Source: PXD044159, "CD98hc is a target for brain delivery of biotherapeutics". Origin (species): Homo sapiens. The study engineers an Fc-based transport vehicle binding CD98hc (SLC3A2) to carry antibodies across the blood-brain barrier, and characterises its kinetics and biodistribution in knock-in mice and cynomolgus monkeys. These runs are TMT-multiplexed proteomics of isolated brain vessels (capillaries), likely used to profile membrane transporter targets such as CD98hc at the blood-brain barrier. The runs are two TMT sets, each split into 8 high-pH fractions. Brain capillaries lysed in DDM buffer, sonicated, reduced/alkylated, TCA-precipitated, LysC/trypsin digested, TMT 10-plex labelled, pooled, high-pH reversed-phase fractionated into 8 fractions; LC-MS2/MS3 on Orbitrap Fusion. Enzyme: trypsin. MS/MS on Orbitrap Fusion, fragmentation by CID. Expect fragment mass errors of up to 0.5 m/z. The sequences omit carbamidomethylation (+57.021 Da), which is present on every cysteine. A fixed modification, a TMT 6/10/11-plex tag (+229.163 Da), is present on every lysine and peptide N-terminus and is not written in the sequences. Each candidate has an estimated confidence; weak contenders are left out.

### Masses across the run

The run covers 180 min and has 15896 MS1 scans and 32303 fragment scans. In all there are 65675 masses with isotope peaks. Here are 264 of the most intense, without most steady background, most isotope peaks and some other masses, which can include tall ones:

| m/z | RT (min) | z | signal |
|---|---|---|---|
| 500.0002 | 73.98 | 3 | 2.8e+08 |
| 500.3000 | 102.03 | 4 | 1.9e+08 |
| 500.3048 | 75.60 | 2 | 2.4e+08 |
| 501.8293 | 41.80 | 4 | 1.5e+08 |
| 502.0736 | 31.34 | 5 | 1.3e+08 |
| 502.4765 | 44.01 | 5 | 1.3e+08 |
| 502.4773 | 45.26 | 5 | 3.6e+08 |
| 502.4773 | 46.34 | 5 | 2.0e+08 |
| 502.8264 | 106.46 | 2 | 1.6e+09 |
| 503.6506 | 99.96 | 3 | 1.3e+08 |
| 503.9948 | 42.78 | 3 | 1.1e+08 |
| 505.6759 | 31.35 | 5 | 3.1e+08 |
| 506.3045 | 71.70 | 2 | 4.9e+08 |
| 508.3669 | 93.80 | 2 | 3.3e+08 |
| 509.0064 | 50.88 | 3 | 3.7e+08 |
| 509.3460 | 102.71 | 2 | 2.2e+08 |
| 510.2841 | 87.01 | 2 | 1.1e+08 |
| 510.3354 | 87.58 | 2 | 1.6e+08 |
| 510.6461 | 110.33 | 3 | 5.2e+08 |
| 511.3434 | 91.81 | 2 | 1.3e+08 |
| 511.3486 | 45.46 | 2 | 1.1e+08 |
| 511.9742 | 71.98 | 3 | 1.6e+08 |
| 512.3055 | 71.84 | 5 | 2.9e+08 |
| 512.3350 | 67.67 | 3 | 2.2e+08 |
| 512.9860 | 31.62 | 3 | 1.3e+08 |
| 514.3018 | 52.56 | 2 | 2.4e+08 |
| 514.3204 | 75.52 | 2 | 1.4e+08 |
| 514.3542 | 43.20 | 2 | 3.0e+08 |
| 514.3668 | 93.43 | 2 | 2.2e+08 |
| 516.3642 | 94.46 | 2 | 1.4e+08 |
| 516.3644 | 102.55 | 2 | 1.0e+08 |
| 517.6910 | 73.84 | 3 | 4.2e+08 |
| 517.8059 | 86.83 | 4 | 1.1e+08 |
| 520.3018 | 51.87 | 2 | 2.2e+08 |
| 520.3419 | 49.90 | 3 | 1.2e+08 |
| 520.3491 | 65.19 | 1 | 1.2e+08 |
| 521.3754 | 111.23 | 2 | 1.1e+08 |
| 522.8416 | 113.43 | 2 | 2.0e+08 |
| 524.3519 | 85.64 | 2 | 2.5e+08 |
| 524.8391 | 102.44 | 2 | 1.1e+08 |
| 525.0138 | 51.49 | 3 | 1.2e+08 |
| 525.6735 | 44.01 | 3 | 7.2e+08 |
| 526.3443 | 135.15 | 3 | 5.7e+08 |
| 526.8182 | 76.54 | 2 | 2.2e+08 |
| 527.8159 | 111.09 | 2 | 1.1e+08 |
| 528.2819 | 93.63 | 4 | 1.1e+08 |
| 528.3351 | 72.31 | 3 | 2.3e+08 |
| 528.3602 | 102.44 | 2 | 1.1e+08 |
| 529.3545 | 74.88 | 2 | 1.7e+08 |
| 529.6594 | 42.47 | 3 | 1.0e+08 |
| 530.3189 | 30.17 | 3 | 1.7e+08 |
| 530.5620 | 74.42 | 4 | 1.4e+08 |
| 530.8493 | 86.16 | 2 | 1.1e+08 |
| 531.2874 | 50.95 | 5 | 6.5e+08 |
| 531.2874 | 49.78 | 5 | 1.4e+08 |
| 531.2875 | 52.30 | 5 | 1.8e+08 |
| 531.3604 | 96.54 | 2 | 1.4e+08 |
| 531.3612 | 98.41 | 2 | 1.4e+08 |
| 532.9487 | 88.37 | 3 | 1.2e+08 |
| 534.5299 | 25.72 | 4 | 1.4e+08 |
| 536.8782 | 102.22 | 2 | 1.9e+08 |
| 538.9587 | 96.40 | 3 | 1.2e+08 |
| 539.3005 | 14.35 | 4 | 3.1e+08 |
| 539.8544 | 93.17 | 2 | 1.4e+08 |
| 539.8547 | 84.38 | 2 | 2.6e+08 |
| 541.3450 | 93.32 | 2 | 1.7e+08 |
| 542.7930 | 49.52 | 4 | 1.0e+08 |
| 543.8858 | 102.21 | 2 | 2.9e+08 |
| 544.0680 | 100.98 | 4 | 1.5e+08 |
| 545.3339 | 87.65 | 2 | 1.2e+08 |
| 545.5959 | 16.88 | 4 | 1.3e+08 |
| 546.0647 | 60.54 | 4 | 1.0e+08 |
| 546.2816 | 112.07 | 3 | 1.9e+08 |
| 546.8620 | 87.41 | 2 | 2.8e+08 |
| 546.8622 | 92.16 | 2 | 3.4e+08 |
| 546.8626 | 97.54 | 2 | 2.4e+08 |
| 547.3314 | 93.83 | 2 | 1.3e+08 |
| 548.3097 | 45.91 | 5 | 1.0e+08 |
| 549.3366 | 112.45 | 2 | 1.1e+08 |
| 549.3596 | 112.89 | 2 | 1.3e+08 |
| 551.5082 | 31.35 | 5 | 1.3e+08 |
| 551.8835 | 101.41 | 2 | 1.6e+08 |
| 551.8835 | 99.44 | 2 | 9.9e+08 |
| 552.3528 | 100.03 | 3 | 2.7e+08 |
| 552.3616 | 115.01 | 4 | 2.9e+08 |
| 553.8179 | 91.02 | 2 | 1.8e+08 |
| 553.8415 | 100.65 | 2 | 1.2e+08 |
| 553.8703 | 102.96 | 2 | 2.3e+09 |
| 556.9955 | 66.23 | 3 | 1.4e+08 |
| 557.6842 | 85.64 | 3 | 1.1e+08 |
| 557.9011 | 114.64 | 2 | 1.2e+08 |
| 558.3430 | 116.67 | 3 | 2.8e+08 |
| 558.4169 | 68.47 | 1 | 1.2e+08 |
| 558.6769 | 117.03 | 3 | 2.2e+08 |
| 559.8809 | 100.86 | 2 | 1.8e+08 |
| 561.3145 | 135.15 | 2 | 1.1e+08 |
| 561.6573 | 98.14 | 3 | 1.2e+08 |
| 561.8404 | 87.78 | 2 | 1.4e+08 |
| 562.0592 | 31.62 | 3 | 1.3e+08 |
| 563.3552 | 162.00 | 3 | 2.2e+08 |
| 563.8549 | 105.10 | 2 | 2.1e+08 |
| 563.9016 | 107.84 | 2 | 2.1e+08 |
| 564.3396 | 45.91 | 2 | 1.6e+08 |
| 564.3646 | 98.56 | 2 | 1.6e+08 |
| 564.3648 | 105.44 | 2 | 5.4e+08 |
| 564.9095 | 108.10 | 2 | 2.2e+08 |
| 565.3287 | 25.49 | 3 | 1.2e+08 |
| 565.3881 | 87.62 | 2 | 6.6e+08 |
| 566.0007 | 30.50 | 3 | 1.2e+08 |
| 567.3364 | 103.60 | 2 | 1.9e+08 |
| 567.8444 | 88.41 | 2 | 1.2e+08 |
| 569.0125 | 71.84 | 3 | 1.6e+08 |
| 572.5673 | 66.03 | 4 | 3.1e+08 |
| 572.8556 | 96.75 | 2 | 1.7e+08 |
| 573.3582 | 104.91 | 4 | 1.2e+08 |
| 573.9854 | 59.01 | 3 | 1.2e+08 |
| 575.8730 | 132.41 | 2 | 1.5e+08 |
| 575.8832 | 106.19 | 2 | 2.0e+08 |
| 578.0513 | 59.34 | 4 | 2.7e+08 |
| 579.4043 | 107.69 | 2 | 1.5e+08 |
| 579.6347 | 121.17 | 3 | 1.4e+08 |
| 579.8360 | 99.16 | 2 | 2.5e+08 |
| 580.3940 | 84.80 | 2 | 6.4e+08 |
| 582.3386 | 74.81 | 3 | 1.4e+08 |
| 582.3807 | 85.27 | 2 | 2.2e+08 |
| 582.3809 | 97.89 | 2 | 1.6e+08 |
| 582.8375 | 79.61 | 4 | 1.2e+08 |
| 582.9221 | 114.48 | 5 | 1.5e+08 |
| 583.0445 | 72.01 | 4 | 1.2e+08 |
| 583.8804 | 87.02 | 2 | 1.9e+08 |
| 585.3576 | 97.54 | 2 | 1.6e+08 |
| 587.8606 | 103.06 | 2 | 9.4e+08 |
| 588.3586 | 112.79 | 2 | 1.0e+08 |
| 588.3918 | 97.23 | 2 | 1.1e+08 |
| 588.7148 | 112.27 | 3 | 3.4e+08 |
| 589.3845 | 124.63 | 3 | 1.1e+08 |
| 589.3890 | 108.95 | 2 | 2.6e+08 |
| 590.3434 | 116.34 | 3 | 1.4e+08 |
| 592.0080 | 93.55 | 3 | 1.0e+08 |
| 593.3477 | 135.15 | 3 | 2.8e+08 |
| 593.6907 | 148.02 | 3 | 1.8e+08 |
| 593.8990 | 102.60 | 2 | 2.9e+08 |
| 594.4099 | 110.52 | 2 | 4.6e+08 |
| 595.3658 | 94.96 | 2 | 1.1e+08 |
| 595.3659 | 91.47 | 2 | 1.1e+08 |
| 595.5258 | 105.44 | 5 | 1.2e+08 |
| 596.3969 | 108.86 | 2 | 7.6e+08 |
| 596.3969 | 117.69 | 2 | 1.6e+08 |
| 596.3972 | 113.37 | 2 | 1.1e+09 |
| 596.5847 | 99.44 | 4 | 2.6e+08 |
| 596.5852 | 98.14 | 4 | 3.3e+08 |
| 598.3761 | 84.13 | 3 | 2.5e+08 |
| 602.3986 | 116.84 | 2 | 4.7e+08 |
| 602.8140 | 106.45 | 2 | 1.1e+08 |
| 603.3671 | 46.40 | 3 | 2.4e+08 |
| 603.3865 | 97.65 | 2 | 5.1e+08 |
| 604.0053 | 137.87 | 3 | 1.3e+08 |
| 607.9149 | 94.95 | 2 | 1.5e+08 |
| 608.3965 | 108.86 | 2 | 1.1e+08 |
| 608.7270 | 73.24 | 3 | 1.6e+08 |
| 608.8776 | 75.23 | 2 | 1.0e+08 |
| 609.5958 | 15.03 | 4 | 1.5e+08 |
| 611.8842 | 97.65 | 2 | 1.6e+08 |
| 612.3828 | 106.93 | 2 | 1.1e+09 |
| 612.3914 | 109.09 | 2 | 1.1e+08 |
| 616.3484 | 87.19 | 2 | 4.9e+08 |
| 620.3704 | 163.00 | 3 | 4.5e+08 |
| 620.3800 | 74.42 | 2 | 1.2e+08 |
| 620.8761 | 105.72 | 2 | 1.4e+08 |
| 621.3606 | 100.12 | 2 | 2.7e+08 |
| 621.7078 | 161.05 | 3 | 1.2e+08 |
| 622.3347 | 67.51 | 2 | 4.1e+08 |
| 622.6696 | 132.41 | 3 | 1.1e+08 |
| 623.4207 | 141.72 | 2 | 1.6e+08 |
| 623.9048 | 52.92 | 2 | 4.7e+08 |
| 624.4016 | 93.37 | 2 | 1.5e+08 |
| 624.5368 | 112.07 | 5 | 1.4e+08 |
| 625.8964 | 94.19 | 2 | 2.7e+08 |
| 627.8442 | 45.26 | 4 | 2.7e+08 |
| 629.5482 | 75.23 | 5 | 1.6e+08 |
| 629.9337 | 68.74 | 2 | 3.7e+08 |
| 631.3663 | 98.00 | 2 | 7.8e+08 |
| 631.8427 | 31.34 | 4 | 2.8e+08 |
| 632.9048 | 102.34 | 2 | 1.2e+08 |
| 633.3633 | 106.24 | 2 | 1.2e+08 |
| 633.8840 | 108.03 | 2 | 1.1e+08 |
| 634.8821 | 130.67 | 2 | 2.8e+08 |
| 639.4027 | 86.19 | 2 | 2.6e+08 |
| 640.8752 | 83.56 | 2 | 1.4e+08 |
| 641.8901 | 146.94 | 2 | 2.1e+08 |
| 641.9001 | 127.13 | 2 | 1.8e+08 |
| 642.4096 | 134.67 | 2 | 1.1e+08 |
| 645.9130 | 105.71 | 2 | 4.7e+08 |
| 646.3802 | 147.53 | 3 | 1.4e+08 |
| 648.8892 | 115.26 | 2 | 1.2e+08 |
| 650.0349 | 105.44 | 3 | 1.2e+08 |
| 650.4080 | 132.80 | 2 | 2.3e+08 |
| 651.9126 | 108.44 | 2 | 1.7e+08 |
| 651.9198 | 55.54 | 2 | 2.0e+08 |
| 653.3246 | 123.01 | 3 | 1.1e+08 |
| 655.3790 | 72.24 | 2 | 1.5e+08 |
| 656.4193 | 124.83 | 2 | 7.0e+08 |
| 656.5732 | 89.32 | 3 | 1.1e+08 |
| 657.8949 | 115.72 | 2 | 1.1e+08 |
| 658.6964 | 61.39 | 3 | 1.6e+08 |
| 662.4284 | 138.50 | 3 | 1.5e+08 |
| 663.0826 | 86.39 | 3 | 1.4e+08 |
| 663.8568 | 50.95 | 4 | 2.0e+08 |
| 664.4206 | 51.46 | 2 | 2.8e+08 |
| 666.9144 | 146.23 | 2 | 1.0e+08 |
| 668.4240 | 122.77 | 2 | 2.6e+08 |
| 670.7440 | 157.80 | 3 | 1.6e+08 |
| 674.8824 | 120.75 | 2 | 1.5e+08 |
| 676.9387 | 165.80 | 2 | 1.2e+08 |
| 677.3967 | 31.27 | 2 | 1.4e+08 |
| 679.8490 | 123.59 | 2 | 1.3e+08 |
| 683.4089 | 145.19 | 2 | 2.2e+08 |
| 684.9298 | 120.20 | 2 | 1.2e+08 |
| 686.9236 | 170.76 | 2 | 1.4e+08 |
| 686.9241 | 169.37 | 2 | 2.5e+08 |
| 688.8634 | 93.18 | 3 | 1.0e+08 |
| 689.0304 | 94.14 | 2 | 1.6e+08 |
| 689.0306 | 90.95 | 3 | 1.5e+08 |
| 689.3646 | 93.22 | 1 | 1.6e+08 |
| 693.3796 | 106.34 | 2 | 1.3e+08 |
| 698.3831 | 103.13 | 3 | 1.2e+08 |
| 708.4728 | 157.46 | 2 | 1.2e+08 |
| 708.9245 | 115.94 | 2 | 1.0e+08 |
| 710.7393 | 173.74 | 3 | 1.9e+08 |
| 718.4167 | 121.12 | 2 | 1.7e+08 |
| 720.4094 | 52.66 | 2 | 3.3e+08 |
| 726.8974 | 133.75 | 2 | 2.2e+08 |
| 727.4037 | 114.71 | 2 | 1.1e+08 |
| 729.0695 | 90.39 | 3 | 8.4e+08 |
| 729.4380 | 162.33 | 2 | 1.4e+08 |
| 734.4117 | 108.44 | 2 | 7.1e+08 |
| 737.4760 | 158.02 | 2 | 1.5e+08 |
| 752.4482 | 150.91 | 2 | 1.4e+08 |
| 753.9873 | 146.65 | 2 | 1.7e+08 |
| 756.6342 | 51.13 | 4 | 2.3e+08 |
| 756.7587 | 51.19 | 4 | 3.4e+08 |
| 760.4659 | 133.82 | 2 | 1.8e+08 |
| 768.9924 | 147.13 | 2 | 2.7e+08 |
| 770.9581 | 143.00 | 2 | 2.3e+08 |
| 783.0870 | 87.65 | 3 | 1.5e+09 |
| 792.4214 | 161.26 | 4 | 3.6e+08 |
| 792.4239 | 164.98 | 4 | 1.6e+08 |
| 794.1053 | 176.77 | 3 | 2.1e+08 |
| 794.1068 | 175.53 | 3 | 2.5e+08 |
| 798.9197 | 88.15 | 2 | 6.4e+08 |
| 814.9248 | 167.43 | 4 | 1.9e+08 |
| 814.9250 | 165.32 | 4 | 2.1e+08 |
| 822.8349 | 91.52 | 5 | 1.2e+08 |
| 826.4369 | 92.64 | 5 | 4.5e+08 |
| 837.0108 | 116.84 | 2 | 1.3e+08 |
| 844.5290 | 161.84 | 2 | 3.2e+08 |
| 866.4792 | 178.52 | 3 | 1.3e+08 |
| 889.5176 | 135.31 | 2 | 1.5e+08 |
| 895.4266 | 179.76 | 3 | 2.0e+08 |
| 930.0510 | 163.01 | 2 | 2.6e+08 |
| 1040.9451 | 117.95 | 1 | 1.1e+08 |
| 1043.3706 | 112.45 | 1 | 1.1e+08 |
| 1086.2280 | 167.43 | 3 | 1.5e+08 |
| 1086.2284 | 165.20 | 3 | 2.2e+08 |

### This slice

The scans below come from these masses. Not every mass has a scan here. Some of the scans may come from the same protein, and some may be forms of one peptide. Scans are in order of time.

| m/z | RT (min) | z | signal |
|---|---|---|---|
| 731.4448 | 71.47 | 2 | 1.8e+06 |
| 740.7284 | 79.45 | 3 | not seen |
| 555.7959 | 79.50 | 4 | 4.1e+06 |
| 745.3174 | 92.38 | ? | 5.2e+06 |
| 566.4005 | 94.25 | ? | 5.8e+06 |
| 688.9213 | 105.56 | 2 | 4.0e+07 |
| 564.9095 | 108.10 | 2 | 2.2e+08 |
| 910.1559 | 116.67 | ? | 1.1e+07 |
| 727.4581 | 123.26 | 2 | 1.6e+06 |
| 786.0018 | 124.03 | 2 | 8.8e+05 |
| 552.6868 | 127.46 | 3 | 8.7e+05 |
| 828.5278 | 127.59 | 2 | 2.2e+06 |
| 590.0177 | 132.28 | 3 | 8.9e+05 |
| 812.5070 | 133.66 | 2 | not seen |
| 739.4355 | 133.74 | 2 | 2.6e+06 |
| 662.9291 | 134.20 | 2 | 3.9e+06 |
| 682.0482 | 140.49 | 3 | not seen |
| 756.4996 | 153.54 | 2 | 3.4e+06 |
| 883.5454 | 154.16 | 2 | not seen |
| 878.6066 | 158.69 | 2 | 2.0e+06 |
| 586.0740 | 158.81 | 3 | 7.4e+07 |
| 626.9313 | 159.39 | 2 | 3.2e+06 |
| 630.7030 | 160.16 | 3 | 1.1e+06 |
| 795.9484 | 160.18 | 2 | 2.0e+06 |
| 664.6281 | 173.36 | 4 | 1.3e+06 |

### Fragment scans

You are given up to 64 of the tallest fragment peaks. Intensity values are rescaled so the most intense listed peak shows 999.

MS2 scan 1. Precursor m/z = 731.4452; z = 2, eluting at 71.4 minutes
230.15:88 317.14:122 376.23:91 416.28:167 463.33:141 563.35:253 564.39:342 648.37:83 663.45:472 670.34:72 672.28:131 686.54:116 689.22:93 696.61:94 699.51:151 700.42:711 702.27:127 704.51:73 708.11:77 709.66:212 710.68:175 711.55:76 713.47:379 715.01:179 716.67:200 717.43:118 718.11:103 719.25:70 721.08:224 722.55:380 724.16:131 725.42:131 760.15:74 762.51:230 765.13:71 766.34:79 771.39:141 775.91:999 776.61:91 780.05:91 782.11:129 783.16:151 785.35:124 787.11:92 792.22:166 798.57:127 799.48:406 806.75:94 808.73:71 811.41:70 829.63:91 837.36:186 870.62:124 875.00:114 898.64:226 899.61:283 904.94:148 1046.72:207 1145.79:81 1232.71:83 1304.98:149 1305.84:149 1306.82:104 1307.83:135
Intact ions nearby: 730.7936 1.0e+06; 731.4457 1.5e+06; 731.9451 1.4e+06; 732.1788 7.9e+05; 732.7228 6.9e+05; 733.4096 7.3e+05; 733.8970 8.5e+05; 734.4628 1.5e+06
Peptide: SVFHVVTSK (confidence 99%)
Source protein: Uveal autoantigen with coiled-coil domains and ankyrin repeats (UACA, Q9BZF9)
Peak annotations: {"y1": 376.23, "y2": 463.33, "y3": 564.39, "y4": 663.45, "y5": 762.51, "y6": 899.61, "y7": 1046.72, "y8": 1145.79, "b1": 317.14, "b2": 416.28, "b3": 563.35, "b4": 700.42, "b5": 799.48, "b6": 898.64, "p-H2O²⁺": 722.55}

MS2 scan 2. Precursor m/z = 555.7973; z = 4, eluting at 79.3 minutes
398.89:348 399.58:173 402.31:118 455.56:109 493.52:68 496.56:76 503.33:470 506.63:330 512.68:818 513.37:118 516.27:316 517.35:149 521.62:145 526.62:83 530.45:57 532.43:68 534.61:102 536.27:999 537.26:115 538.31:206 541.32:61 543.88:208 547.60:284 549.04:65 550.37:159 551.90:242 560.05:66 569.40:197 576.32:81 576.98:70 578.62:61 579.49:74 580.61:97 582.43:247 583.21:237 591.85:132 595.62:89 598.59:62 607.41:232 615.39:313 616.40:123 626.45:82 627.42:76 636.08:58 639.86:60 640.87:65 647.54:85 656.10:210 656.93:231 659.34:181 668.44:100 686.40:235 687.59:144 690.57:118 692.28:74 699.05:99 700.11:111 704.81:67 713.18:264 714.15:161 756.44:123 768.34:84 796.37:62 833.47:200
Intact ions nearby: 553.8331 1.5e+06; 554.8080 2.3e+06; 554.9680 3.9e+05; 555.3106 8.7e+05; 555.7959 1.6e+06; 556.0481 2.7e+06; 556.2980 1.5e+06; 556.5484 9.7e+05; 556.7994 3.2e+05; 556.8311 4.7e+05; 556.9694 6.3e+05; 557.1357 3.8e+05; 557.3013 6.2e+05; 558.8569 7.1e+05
Peptide: INMAHLCIAGSHAVNGVAR (confidence 99%)
Source protein: Glycogen phosphorylase, muscle form (PYGM, P11217)
Peak annotations: {"y4": 402.31, "y5": 516.27, "y6": 615.39, "y7": 686.40, "y12²⁺": 576.32, "y14²⁺": 713.18, "b4": 659.34, "b5": 796.37, "b5²⁺": 398.89, "b8²⁺": 591.85, "b12³⁺": 512.68, "b13³⁺": 536.27, "y6+i": 616.40}

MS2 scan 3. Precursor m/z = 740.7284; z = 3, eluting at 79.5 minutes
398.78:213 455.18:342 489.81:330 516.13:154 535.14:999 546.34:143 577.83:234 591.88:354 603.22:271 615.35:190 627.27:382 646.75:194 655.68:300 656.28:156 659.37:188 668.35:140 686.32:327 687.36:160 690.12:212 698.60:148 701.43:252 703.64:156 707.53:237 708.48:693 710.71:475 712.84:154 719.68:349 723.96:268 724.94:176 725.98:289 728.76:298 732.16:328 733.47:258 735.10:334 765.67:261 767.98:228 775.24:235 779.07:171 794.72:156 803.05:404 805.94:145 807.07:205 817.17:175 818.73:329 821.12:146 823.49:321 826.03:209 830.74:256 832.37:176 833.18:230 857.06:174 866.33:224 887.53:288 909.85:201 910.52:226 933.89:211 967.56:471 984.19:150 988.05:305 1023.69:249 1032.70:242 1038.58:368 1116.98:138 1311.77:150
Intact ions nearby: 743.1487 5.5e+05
Same neutral mass as scan 2, in a different charge state and at about the same time. Recurring here: that scan's b4, b5²⁺, b8²⁺, y5, y6, y7 and y14²⁺.
Peptide: INMAHLCIAGSHAVNGVAR (confidence 99%)
Source protein: Glycogen phosphorylase, muscle form (PYGM, P11217)
Peak annotations: {"y5": 516.13, "y6": 615.35, "y7": 686.32, "y8": 823.49, "y9": 910.52, "y10": 967.56, "y11": 1038.58, "y13": 1311.77, "y14²⁺": 712.84, "y16²⁺": 817.17, "b4": 659.37, "b5²⁺": 398.78, "b8²⁺": 591.88, "b9²⁺": 627.27, "b12²⁺": 767.98, "b17²⁺": 988.05, "b18²⁺": 1023.69, "y7-H2O": 668.35, "y13²⁺ or b10²⁺": 656.28, "p-H2O³⁺": 735.10, "y7+i": 687.36}

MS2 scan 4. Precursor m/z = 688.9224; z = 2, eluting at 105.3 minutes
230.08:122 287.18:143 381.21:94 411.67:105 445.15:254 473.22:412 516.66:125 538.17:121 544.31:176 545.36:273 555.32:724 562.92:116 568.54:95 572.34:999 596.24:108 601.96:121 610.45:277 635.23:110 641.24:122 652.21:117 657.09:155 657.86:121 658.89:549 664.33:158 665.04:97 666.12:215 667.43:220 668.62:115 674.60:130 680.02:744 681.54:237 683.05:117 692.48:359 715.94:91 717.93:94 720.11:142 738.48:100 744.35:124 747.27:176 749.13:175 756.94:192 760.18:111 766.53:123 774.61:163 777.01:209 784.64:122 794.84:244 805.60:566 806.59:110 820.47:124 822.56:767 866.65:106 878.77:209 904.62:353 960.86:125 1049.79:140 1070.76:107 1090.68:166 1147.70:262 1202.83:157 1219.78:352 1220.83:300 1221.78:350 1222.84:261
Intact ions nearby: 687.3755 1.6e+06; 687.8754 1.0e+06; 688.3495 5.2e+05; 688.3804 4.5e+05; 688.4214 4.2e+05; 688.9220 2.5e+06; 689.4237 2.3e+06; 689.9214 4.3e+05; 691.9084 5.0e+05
Peptide: GWVIHPLGLR (confidence 99%)
Source protein: Band 3 anion transport protein (SLC4A1, P02730)
Peak annotations: {"y5": 555.32, "y6": 692.48, "y7": 805.60, "y8": 904.62, "y9": 1090.68, "b1": 287.18, "b2": 473.22, "b3": 572.34, "b5": 822.56, "b9": 1202.83, "b4-H2O": 667.43, "a3": 544.31, "p-H2O²⁺": 680.02, "b4-H2O+i": 668.62, "y7+i": 806.59}

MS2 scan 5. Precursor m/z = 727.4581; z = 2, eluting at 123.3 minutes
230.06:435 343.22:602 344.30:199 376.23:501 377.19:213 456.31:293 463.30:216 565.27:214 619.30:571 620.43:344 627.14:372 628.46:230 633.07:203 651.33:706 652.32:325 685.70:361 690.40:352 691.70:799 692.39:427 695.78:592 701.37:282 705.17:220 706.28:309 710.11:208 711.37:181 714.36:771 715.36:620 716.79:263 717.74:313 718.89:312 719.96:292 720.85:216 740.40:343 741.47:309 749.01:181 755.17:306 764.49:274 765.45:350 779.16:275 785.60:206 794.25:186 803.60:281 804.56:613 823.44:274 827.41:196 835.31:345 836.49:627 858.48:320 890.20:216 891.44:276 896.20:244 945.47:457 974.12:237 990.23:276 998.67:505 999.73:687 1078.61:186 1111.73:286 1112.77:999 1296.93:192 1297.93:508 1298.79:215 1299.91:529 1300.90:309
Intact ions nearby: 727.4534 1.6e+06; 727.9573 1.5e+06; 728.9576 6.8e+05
Peptide: ILYALSTSK (confidence 99%)
Source protein: Endoplasmic reticulum aminopeptidase 2 (ERAP2, Q6P179)
Peak annotations: {"y1": 376.23, "y2": 463.30, "y4": 651.33, "y5": 764.49, "y6": 835.31, "y7": 998.67, "y8": 1111.73, "b1": 343.22, "b2": 456.31, "b3": 619.30, "b4": 690.40, "b5": 803.60, "b8": 1078.61, "y4+i": 652.32}

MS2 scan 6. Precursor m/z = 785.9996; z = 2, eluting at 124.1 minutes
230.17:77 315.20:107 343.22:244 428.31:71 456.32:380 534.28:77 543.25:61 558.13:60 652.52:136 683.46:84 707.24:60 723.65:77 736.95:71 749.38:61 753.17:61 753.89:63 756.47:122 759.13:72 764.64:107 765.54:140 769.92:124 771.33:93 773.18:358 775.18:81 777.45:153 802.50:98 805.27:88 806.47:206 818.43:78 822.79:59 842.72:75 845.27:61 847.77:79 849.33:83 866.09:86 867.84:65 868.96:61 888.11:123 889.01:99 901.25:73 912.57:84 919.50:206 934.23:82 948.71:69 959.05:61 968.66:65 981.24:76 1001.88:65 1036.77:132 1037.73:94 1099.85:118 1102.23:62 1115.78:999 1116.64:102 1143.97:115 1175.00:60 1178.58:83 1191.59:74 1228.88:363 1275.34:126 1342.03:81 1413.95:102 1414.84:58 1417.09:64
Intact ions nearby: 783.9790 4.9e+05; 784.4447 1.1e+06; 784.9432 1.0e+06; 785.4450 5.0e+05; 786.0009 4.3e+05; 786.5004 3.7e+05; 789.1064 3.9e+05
Peptide: ILPVLGSQTGK (confidence 99%)
Source protein: Dual specificity protein phosphatase 12 (DUSP12, Q9UNI6)
Peak annotations: {"y3": 534.28, "y5": 749.38, "y6": 806.47, "y7": 919.50, "y9": 1115.78, "y10": 1228.88, "b1": 343.22, "b2": 456.32, "b4": 652.52, "b5": 765.54, "b6": 822.79, "b10-NH3": 1178.58, "a1": 315.20, "a2": 428.31, "y9+i": 1116.64}

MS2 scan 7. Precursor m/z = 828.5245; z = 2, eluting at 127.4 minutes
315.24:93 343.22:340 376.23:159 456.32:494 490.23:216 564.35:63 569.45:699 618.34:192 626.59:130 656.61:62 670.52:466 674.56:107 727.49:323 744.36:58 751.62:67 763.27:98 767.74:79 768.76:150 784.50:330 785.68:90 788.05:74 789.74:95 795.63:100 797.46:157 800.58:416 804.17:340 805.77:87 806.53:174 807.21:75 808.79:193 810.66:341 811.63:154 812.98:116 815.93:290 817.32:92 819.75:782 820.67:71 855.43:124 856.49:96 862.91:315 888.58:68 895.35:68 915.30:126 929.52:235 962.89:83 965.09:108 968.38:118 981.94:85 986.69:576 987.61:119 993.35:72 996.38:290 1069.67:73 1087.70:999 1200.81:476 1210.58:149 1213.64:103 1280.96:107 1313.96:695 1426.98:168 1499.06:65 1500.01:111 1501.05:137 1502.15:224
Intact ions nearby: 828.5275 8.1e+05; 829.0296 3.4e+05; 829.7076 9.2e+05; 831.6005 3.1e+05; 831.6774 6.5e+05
Peptide: ILLTGTPLQNK (confidence 65%); else LLLTGTPLQNK (confidence 35%)
These differ only by I and L, which have the same mass.
Source protein: SWI/SNF-related matrix-associated actin-dependent regulator of chromatin subfamily A member 2 (SMARCA2, P51531) (or a close relative)
Peak annotations under the best match: {"y1": 376.23, "y2": 490.23, "y3": 618.34, "y6": 929.52, "y7": 986.69, "y8": 1087.70, "y9": 1200.81, "y10": 1313.96, "b1": 343.22, "b2": 456.32, "b3": 569.45, "b4": 670.52, "b5": 727.49, "y8-H2O": 1069.67, "a1": 315.24, "p-H2O²⁺": 819.75, "y7+i": 987.61}

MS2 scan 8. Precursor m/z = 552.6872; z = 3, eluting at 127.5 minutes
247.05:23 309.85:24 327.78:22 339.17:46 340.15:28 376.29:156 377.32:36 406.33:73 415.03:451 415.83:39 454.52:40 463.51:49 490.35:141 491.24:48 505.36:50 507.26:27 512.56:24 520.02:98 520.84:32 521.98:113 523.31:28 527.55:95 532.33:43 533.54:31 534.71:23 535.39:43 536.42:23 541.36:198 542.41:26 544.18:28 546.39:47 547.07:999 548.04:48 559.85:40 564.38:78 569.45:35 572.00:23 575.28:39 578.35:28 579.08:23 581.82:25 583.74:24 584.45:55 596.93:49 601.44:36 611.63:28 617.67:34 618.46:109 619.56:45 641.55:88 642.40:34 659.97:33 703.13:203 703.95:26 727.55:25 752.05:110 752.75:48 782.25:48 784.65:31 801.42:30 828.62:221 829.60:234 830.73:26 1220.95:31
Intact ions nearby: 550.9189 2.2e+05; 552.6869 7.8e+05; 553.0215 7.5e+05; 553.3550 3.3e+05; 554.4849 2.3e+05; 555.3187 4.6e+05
Peptide: ILLTGTPLQNK (confidence 65%); else LLLTGTPLQNK (confidence 35%)
These differ only by I and L, which have the same mass.
Source protein: SWI/SNF-related matrix-associated actin-dependent regulator of chromatin subfamily A member 2 (SMARCA2, P51531) (or a close relative)
Peak annotations under the best match: {"y1": 376.29, "y2": 490.35, "y3": 618.46, "b3": 569.45, "b5": 727.55, "b7²⁺": 463.51, "b8²⁺": 520.02, "a3": 541.36, "b6²⁺ or y5²⁺": 415.03, "y5 or b6": 828.62, "p-H2O³⁺": 547.07, "y1+i": 377.32, "y2+i": 491.24, "y3+i": 619.56}

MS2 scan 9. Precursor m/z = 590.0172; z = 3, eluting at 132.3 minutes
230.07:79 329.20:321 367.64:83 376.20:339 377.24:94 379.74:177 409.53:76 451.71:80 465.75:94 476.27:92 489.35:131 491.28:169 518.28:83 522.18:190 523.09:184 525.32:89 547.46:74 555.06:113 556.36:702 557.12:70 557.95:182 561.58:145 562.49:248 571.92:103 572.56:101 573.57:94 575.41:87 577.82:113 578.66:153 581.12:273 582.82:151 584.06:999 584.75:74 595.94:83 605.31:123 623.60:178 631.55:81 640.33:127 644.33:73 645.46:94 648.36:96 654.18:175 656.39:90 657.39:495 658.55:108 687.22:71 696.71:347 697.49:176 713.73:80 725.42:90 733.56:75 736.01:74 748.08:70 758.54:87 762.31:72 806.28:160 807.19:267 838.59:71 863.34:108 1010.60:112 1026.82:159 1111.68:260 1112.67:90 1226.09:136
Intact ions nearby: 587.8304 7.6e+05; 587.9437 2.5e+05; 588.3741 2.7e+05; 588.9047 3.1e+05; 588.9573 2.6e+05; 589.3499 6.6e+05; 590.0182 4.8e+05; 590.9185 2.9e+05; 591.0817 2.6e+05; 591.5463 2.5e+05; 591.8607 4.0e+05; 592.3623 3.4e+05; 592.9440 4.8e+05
Peptide: unassigned

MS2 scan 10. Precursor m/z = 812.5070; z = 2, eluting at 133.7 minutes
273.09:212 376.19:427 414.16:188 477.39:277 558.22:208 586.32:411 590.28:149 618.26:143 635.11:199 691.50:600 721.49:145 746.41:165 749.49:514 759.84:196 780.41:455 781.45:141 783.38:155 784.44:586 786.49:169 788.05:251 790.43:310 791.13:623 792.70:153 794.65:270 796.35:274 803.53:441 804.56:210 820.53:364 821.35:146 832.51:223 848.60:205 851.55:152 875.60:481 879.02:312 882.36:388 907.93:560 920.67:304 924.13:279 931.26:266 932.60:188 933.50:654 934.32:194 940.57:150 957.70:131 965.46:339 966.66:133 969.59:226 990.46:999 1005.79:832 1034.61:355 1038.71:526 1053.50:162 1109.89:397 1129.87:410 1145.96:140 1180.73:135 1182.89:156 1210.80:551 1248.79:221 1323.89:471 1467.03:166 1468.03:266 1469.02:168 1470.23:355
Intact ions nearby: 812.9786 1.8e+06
Peptide: AITAYALTLTK (confidence 99%)
Source protein: Complement C4-A (C4A, P0C0L4) (or a close relative)
Peak annotations: {"y1": 376.19, "y2": 477.39, "y4": 691.50, "y5": 804.56, "y6": 875.60, "y7": 1038.71, "y8": 1109.89, "y9": 1210.80, "y10": 1323.89, "b4": 586.32, "b5": 749.49, "b6": 820.53, "b7": 933.50, "b8": 1034.61, "b10": 1248.79, "y5-H2O": 786.49, "a5": 721.49, "p-H2O²⁺": 803.53, "b6+i": 821.35, "b7+i": 934.32}

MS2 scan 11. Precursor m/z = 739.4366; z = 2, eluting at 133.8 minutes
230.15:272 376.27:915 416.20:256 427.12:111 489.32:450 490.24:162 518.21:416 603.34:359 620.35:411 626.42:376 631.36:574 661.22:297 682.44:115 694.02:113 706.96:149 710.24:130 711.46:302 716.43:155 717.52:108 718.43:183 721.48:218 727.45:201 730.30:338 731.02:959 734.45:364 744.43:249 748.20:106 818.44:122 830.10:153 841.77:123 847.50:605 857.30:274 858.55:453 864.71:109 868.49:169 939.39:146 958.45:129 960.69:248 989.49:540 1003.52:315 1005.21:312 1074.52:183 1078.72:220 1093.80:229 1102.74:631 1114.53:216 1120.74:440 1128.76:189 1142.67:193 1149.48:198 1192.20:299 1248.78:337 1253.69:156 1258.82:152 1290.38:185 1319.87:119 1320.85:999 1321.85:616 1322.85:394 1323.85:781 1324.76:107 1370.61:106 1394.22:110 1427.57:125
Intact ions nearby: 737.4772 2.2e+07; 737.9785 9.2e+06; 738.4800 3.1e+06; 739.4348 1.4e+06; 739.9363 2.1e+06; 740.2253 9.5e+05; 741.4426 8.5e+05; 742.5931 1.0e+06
Peptide: GACILNMLK (confidence 99%)
Source protein: Endoplasmic reticulum aminopeptidase 2 (ERAP2, Q6P179)
Peak annotations: {"y1": 376.27, "y2": 489.32, "y3": 620.35, "y4": 734.45, "y5": 847.50, "y6": 960.69, "y7": 1120.74, "b3": 518.21, "b4": 631.36, "b5": 744.43, "b6": 858.55, "b7": 989.49, "y3-NH3 or a4": 603.34, "a5 or y4-H2O": 716.43, "p-H2O²⁺": 730.30}

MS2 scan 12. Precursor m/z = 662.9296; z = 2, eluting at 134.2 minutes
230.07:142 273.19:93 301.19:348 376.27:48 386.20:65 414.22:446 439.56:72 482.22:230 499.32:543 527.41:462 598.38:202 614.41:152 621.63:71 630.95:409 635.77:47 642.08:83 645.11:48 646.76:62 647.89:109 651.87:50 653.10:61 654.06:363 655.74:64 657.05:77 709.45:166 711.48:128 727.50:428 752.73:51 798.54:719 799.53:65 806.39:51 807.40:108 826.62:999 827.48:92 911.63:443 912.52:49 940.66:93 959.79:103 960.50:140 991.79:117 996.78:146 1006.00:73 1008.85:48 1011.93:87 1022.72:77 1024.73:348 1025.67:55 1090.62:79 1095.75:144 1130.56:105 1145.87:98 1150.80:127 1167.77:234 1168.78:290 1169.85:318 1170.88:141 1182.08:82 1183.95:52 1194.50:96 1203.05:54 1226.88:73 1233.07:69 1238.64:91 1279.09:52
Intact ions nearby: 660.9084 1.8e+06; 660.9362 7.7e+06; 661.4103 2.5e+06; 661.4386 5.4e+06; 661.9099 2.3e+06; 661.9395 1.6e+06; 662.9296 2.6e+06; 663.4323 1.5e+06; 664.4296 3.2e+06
Peptide: ALLSLVPVQR (confidence 99%)
Source protein: Band 3 anion transport protein (SLC4A1, P02730)
Peak annotations: {"y4": 499.32, "y5": 598.38, "y6": 711.48, "y7": 798.54, "y8": 911.63, "y9": 1024.73, "b1": 301.19, "b2": 414.22, "b3": 527.41, "b4": 614.41, "b5": 727.50, "b6": 826.62, "b8": 1022.72, "b9": 1150.80, "y4-NH3": 482.22, "b5-H2O": 709.45, "a1": 273.19, "a2": 386.20, "p-H2O²⁺": 654.06, "y7+i": 799.53, "b6+i": 827.48, "y8+i": 912.52, "y9+i": 1025.67}

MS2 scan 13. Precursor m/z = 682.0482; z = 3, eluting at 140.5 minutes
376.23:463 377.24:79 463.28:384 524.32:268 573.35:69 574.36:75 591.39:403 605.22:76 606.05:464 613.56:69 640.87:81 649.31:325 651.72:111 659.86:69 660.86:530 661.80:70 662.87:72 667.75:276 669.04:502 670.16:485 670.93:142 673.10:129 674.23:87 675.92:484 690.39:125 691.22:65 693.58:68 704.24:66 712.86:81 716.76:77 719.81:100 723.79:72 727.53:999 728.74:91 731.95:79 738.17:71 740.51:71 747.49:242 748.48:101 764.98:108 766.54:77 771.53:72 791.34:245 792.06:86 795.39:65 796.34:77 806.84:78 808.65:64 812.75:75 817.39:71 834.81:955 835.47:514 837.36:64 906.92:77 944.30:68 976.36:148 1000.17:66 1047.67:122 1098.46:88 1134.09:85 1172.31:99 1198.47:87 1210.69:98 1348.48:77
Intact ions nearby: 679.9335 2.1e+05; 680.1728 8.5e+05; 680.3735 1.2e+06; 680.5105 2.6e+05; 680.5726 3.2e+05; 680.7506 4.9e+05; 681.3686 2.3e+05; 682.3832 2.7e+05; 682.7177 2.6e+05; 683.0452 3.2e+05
Peptide: QFGGMLLAYSGVQSK (confidence 99%)
Source protein: Calcium uptake protein 1, mitochondrial (MICU1, Q9BPX6)
Peak annotations: {"y1": 376.23, "y2": 463.28, "y3": 591.39, "y4": 690.39, "y5": 747.49, "b8": 1047.67, "b8²⁺": 524.32, "b9": 1210.69, "b9²⁺": 606.05, "b10²⁺": 649.31, "b12²⁺": 727.53, "b13²⁺": 791.34, "b14²⁺": 834.81, "y3-H2O": 573.35, "y3-NH3": 574.36, "y6-NH3": 817.39, "b11-H2O²⁺": 669.04, "p-H2O³⁺": 675.92, "y1+i": 377.24, "y4+i": 691.22, "y5+i": 748.48}

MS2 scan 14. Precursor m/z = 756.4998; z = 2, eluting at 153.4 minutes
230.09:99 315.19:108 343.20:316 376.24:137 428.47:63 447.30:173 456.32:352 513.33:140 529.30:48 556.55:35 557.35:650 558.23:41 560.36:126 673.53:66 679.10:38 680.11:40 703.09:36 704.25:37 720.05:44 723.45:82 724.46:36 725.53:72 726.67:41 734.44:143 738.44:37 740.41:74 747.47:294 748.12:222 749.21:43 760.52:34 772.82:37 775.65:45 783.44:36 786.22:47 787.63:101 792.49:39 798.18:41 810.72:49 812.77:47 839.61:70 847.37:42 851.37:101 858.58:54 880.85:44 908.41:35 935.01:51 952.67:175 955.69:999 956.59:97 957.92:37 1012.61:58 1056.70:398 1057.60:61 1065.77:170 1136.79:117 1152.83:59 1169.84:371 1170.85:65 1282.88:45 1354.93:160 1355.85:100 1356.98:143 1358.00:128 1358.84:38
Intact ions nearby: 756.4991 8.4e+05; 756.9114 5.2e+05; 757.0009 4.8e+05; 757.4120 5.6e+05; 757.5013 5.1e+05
Peptide: DKHILAK (confidence 98%)
Source protein: SWI/SNF-related matrix-associated actin-dependent regulator of chromatin subfamily A member 2 (SMARCA2, P51531) (or a close relative)
Peak annotations: {"y1": 376.24, "y2": 447.30, "y3": 560.36, "y4": 673.53, "y5": 810.72, "b3": 839.61, "b4": 952.67, "b5": 1065.77, "b6": 1136.79, "p-H2O²⁺": 747.47}

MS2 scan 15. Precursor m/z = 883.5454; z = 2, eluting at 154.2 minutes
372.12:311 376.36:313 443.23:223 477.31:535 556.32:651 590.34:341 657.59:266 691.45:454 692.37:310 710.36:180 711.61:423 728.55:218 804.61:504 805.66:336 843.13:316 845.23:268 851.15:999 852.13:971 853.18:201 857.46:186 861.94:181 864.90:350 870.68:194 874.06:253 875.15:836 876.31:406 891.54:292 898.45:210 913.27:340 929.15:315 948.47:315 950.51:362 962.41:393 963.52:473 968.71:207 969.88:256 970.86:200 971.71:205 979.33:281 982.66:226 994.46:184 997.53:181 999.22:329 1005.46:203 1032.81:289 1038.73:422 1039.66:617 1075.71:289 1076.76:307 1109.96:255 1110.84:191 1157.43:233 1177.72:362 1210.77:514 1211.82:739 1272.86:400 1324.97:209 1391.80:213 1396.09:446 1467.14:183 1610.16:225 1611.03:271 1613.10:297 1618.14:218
Against scan 10, this peptide measures about 142.08 Da heavier. Shared peaks include that scan's y1, y2, y4, y5, y7 and y9. Shifted by that mass: scan 10's b4 to 728.55 (b6 here), b5 to 891.54 (b7 here), b6 to 962.41 (b8 here), b7 to 1075.71 (b9 here).
Peptide: AAAITAYALTLTK (confidence 99%)
Source protein: Complement C4-A (C4A, P0C0L4) (or a close relative)
Peak annotations: {"y1": 376.36, "y2": 477.31, "y3": 590.34, "y4": 691.45, "y5": 804.61, "y7": 1038.73, "y9": 1210.77, "b2": 372.12, "b3": 443.23, "b4": 556.32, "b5": 657.59, "b6": 728.55, "b7": 891.54, "b8": 962.41, "b9": 1075.71, "y6-H2O": 857.46, "b6-H2O": 710.36, "y5+i": 805.66}

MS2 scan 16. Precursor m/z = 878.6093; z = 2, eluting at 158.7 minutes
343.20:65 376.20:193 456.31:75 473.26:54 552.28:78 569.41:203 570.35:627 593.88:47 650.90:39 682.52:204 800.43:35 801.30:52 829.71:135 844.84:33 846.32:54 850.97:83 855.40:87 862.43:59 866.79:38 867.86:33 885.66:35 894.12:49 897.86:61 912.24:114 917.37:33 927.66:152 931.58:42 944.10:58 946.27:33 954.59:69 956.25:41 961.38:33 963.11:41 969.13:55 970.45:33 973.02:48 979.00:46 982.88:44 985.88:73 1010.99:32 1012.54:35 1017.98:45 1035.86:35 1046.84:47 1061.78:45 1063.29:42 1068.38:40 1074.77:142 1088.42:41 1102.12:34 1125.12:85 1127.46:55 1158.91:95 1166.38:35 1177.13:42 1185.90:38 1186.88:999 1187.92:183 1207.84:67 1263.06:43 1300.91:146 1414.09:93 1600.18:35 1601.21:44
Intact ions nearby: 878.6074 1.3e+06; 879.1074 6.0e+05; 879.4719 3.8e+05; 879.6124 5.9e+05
Peptide: ILLLFKPPK (confidence 99%)
Source protein: Band 3 anion transport protein (SLC4A1, P02730)
Peak annotations: {"y1": 376.20, "y2": 473.26, "y3": 570.35, "y4": 927.66, "y5": 1074.77, "y7": 1300.91, "y8": 1414.09, "b1": 343.20, "b3": 569.41, "b4": 682.52, "b5": 829.71, "b6": 1186.88, "a6": 1158.91}

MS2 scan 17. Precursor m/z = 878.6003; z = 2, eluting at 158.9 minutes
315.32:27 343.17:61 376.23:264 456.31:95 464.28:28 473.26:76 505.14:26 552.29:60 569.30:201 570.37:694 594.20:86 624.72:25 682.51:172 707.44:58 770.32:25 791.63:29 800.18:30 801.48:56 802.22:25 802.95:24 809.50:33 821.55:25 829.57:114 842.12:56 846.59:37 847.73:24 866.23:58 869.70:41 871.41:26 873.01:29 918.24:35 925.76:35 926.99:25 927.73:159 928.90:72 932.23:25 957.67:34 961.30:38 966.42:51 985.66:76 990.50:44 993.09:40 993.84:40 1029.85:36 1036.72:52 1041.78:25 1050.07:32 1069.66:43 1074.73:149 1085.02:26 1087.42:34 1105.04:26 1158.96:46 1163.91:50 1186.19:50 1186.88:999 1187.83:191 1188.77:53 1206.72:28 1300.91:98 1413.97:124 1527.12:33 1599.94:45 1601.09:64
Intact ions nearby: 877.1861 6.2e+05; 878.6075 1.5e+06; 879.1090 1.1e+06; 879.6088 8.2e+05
The same precursor as scan 16 and at about the same time. Shared peaks include scan 16's b6, y1, y2, y3, y4, y5, y7 and y8.
Peptide: ILLLFKPPK (confidence 90%)
Source protein: Band 3 anion transport protein (SLC4A1, P02730)
Peak annotations: {"y1": 376.23, "y2": 473.26, "y3": 570.37, "y4": 927.73, "y4²⁺": 464.28, "y5": 1074.73, "y6": 1187.83, "y7": 1300.91, "y8": 1413.97, "y8²⁺": 707.44, "b1": 343.17, "b2": 456.31, "b3": 569.30, "b4": 682.51, "b5": 829.57, "b6": 1186.88, "a1": 315.32, "b6²⁺ or y6²⁺": 594.20, "p-H2O²⁺": 869.70, "y4+i": 928.90, "y6+i": 1188.77}

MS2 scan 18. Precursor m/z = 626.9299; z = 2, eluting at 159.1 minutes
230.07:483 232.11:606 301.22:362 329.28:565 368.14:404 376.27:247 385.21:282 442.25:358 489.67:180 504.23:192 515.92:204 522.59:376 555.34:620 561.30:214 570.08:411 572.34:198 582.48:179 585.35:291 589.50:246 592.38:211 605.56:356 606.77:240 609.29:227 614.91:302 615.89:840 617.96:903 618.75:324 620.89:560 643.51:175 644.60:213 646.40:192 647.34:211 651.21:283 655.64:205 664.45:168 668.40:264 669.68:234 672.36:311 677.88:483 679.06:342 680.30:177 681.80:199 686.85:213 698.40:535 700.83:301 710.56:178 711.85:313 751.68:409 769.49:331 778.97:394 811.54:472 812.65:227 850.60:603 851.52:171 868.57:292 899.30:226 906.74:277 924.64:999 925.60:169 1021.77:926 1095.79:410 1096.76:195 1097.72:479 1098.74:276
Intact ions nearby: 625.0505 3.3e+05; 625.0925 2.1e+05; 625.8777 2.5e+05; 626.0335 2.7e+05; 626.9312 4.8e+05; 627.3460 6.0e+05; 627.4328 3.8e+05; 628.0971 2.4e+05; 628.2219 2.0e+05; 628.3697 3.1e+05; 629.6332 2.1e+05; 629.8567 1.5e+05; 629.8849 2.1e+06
Peptide: VLILTVPLR (confidence 99%)
Source protein: Band 3 anion transport protein (SLC4A1, P02730)
Peak annotations: {"y3": 385.21, "y5": 585.35, "y6": 698.40, "y7": 811.54, "y8": 924.64, "b1": 329.28, "b2": 442.25, "b3": 555.34, "b4": 668.40, "b5": 769.49, "b6": 868.57, "b6-H2O": 850.60, "a1": 301.22, "p-H2O²⁺": 617.96, "y7+i": 812.65, "b6-H2O+i": 851.52, "y8+i": 925.60}

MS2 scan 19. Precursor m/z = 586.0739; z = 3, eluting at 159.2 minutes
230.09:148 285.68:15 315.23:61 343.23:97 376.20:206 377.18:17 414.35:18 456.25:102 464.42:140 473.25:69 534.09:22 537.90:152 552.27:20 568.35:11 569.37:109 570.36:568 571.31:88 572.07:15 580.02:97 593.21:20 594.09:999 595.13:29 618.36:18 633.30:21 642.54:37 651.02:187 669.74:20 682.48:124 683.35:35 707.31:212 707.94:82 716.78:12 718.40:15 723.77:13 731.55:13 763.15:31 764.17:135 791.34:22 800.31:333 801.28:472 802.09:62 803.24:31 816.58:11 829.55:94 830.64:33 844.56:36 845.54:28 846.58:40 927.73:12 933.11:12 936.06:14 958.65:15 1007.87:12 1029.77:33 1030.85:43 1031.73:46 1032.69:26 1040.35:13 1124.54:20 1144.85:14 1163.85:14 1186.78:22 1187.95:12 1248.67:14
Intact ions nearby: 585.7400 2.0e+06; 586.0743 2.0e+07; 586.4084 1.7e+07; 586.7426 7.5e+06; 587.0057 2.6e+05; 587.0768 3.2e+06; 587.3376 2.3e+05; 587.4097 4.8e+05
The same neutral mass as scan 16, in a different charge state and at about the same time. Shared peaks include scan 16's b1, b3, b4, b5, b6, y1, y2 and y3.
Peptide: ILLLFKPPK (confidence 99%)
Source protein: Band 3 anion transport protein (SLC4A1, P02730)
Peak annotations: {"y1": 376.20, "y2": 473.25, "y3": 570.36, "y4²⁺": 464.42, "y5²⁺": 537.90, "y7²⁺": 651.02, "y8²⁺": 707.31, "b1": 343.23, "b3": 569.37, "b4": 682.48, "b5": 829.55, "b6": 1186.78, "b6²⁺": 594.09, "a1": 315.23, "b2 or y2-NH3": 456.25, "p-H2O³⁺": 580.02, "y1+i": 377.18, "y3+i": 571.31, "b4+i": 683.35, "b5+i": 830.64, "b6+i": 1187.95}

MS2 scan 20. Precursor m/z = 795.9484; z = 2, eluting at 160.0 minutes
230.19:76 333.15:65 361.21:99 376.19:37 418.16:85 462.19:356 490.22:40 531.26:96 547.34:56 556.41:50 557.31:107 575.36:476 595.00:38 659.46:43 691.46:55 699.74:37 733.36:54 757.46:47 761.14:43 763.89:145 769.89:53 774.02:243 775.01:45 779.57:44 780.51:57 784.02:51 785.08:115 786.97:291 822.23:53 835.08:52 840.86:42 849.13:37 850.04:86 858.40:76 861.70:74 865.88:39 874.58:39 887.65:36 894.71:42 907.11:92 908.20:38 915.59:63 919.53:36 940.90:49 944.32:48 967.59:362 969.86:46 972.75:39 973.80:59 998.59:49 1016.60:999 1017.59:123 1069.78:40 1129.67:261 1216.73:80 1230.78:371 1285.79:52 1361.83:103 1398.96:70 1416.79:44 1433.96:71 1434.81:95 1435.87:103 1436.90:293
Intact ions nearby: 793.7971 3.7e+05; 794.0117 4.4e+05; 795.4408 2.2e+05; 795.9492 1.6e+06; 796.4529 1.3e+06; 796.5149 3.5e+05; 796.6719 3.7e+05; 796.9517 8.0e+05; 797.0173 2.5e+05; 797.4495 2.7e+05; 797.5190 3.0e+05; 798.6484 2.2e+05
Peptide: MTLPWGTLSSLR (confidence 99%)
Source protein: Lysine-specific demethylase 9 (RSBN1, Q5VWQ0)
Peak annotations: {"y7": 733.36, "y8": 919.53, "y9": 1016.60, "y11": 1230.78, "b1": 361.21, "b5": 858.40, "b6": 915.59, "b9": 1216.73, "b11": 1416.79, "y6-NH3": 659.46, "b3-H2O": 557.31, "b10-H2O": 1285.79, "a1": 333.15, "a3": 547.34, "b2 or y4": 462.19, "y5 or b3": 575.36, "y10 or b8": 1129.67, "p-H2O²⁺": 786.97, "y9+i": 1017.59}

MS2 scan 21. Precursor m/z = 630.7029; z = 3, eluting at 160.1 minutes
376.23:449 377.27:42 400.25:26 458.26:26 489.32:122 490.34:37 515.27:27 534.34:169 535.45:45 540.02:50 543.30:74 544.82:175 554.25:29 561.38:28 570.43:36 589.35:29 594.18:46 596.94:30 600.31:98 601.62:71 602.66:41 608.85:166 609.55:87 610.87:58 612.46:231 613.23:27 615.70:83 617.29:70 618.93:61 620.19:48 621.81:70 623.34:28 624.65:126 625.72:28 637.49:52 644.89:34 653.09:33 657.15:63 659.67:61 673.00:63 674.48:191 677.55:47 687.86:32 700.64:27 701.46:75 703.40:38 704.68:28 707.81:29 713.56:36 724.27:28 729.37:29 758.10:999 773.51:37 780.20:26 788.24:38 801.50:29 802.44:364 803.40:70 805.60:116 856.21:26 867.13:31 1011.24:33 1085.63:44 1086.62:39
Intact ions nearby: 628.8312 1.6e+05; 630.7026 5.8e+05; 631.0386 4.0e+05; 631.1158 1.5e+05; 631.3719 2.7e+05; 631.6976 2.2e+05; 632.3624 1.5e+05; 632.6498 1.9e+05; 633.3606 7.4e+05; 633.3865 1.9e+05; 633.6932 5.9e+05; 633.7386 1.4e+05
Peptide: CLSLVPSVMGQLK (confidence 99%)
Source protein: 52 kDa repressor of the inhibitor of the protein kinase (THAP12, O43422)
Peak annotations: {"y1": 376.23, "y2": 489.32, "y3": 617.29, "y4": 674.48, "y5": 805.60, "y8²⁺": 544.82, "b4": 703.40, "b5": 802.44, "b8": 1085.63, "b8²⁺": 543.30, "b9²⁺": 608.85, "b12²⁺": 758.10, "b8-H2O²⁺": 534.34, "y3-NH3 or b9-H2O²⁺": 600.31, "p-H2O³⁺": 624.65, "y1+i": 377.27, "y2+i": 490.34, "b5+i": 803.40, "b8+i": 1086.62}

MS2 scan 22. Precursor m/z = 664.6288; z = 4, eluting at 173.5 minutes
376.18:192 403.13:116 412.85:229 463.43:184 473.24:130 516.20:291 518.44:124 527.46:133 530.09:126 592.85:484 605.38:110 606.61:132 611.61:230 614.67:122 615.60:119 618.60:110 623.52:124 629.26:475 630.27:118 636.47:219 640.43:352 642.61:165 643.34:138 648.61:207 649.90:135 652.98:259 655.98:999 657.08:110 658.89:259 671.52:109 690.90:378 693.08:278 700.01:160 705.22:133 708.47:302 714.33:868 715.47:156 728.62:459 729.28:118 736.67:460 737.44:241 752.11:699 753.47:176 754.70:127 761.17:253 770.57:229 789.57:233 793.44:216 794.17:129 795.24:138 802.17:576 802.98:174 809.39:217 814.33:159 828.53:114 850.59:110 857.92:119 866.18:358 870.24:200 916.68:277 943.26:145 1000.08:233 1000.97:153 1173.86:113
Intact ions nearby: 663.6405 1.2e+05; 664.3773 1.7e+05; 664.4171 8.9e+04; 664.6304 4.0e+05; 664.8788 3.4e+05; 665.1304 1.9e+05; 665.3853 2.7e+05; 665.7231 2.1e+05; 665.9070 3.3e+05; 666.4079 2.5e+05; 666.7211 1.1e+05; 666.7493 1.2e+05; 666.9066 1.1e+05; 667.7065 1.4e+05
Peptide: TPLVLATQMSRPTICQLLIDR (confidence 99%)
Source protein: Uveal autoantigen with coiled-coil domains and ankyrin repeats (UACA, Q9BZF9)
Peak annotations: {"y3": 403.13, "y4": 516.20, "y5": 629.26, "y10²⁺": 614.67, "y11²⁺": 693.08, "y12²⁺": 736.67, "y13²⁺": 802.17, "y14²⁺": 866.18, "y15²⁺": 916.68, "b4": 640.43, "b5": 753.47, "b10²⁺": 636.47, "b11²⁺": 714.33, "b14²⁺": 870.24, "y5+i": 630.27}

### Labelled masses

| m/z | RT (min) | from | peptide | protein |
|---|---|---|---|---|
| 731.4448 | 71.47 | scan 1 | SVFHVVTSK | UACA |
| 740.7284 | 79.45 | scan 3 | INMAHLCIAGSHAVNGVAR | PYGM |
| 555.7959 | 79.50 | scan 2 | INMAHLCIAGSHAVNGVAR | PYGM |
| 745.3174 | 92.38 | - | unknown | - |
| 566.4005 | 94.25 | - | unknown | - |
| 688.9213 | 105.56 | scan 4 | GWVIHPLGLR | SLC4A1 |
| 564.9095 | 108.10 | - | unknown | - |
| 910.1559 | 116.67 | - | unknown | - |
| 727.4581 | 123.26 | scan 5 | ILYALSTSK | ERAP2 |
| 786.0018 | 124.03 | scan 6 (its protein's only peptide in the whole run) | ILPVLGSQTGK | DUSP12 (rests on one peptide) |
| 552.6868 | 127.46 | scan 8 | ILLTGTPLQNK (I or L uncertain) | SMARCA2 (or a close relative) |
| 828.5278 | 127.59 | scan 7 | ILLTGTPLQNK (I or L uncertain) | SMARCA2 (or a close relative) |
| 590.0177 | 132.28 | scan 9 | unknown | - |
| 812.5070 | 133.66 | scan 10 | AITAYALTLTK | C4A (or a close relative) |
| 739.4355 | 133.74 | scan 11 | GACILNMLK | ERAP2 |
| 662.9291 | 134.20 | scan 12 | ALLSLVPVQR | SLC4A1 |
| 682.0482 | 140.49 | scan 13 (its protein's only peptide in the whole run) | QFGGMLLAYSGVQSK | MICU1 (rests on one peptide) |
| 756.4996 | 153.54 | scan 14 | DKHILAK | SMARCA2 (or a close relative) |
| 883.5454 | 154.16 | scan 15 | AAAITAYALTLTK | C4A (or a close relative) |
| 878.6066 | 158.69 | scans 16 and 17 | ILLLFKPPK | SLC4A1 |
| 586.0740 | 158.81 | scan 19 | ILLLFKPPK | SLC4A1 |
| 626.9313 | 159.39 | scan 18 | VLILTVPLR | SLC4A1 |
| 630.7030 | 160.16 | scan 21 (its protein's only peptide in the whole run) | CLSLVPSVMGQLK | THAP12 (rests on one peptide) |
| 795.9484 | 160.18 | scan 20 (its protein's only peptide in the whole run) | MTLPWGTLSSLR | RSBN1 (rests on one peptide) |
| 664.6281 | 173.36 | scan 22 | TPLVLATQMSRPTICQLLIDR | UACA |

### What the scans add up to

- Scans 1 and 22: 2 peptides of Uveal autoantigen with coiled-coil domains and ankyrin repeats (UACA, Q9BZF9). These scans cover residues 70-78 and 169-189 of its 1416 residues.
- Scans 4, 12, 16, 17, 18 and 19: 4 peptides of Band 3 anion transport protein (SLC4A1, P02730). These scans cover residues 331-340, 647-656, 809-817 and 862-870 of its 911 residues.
- Scans 5 and 11: 2 peptides of Endoplasmic reticulum aminopeptidase 2 (ERAP2, Q6P179). These scans cover residues 458-466 and 824-832 of its 960 residues.
- Scans 7, 8 and 14: 2 peptides of SWI/SNF-related matrix-associated actin-dependent regulator of chromatin subfamily A member 2 (SMARCA2, P51531). These scans cover residues 836-842 and 877-887 of its 1590 residues. Each could also come from a close relative.
- Scans 10 and 15: 2 peptides of Complement C4-A (C4A, P0C0L4). These scans cover residues 1192-1204 of its 1744 residues. Each could also come from a close relative.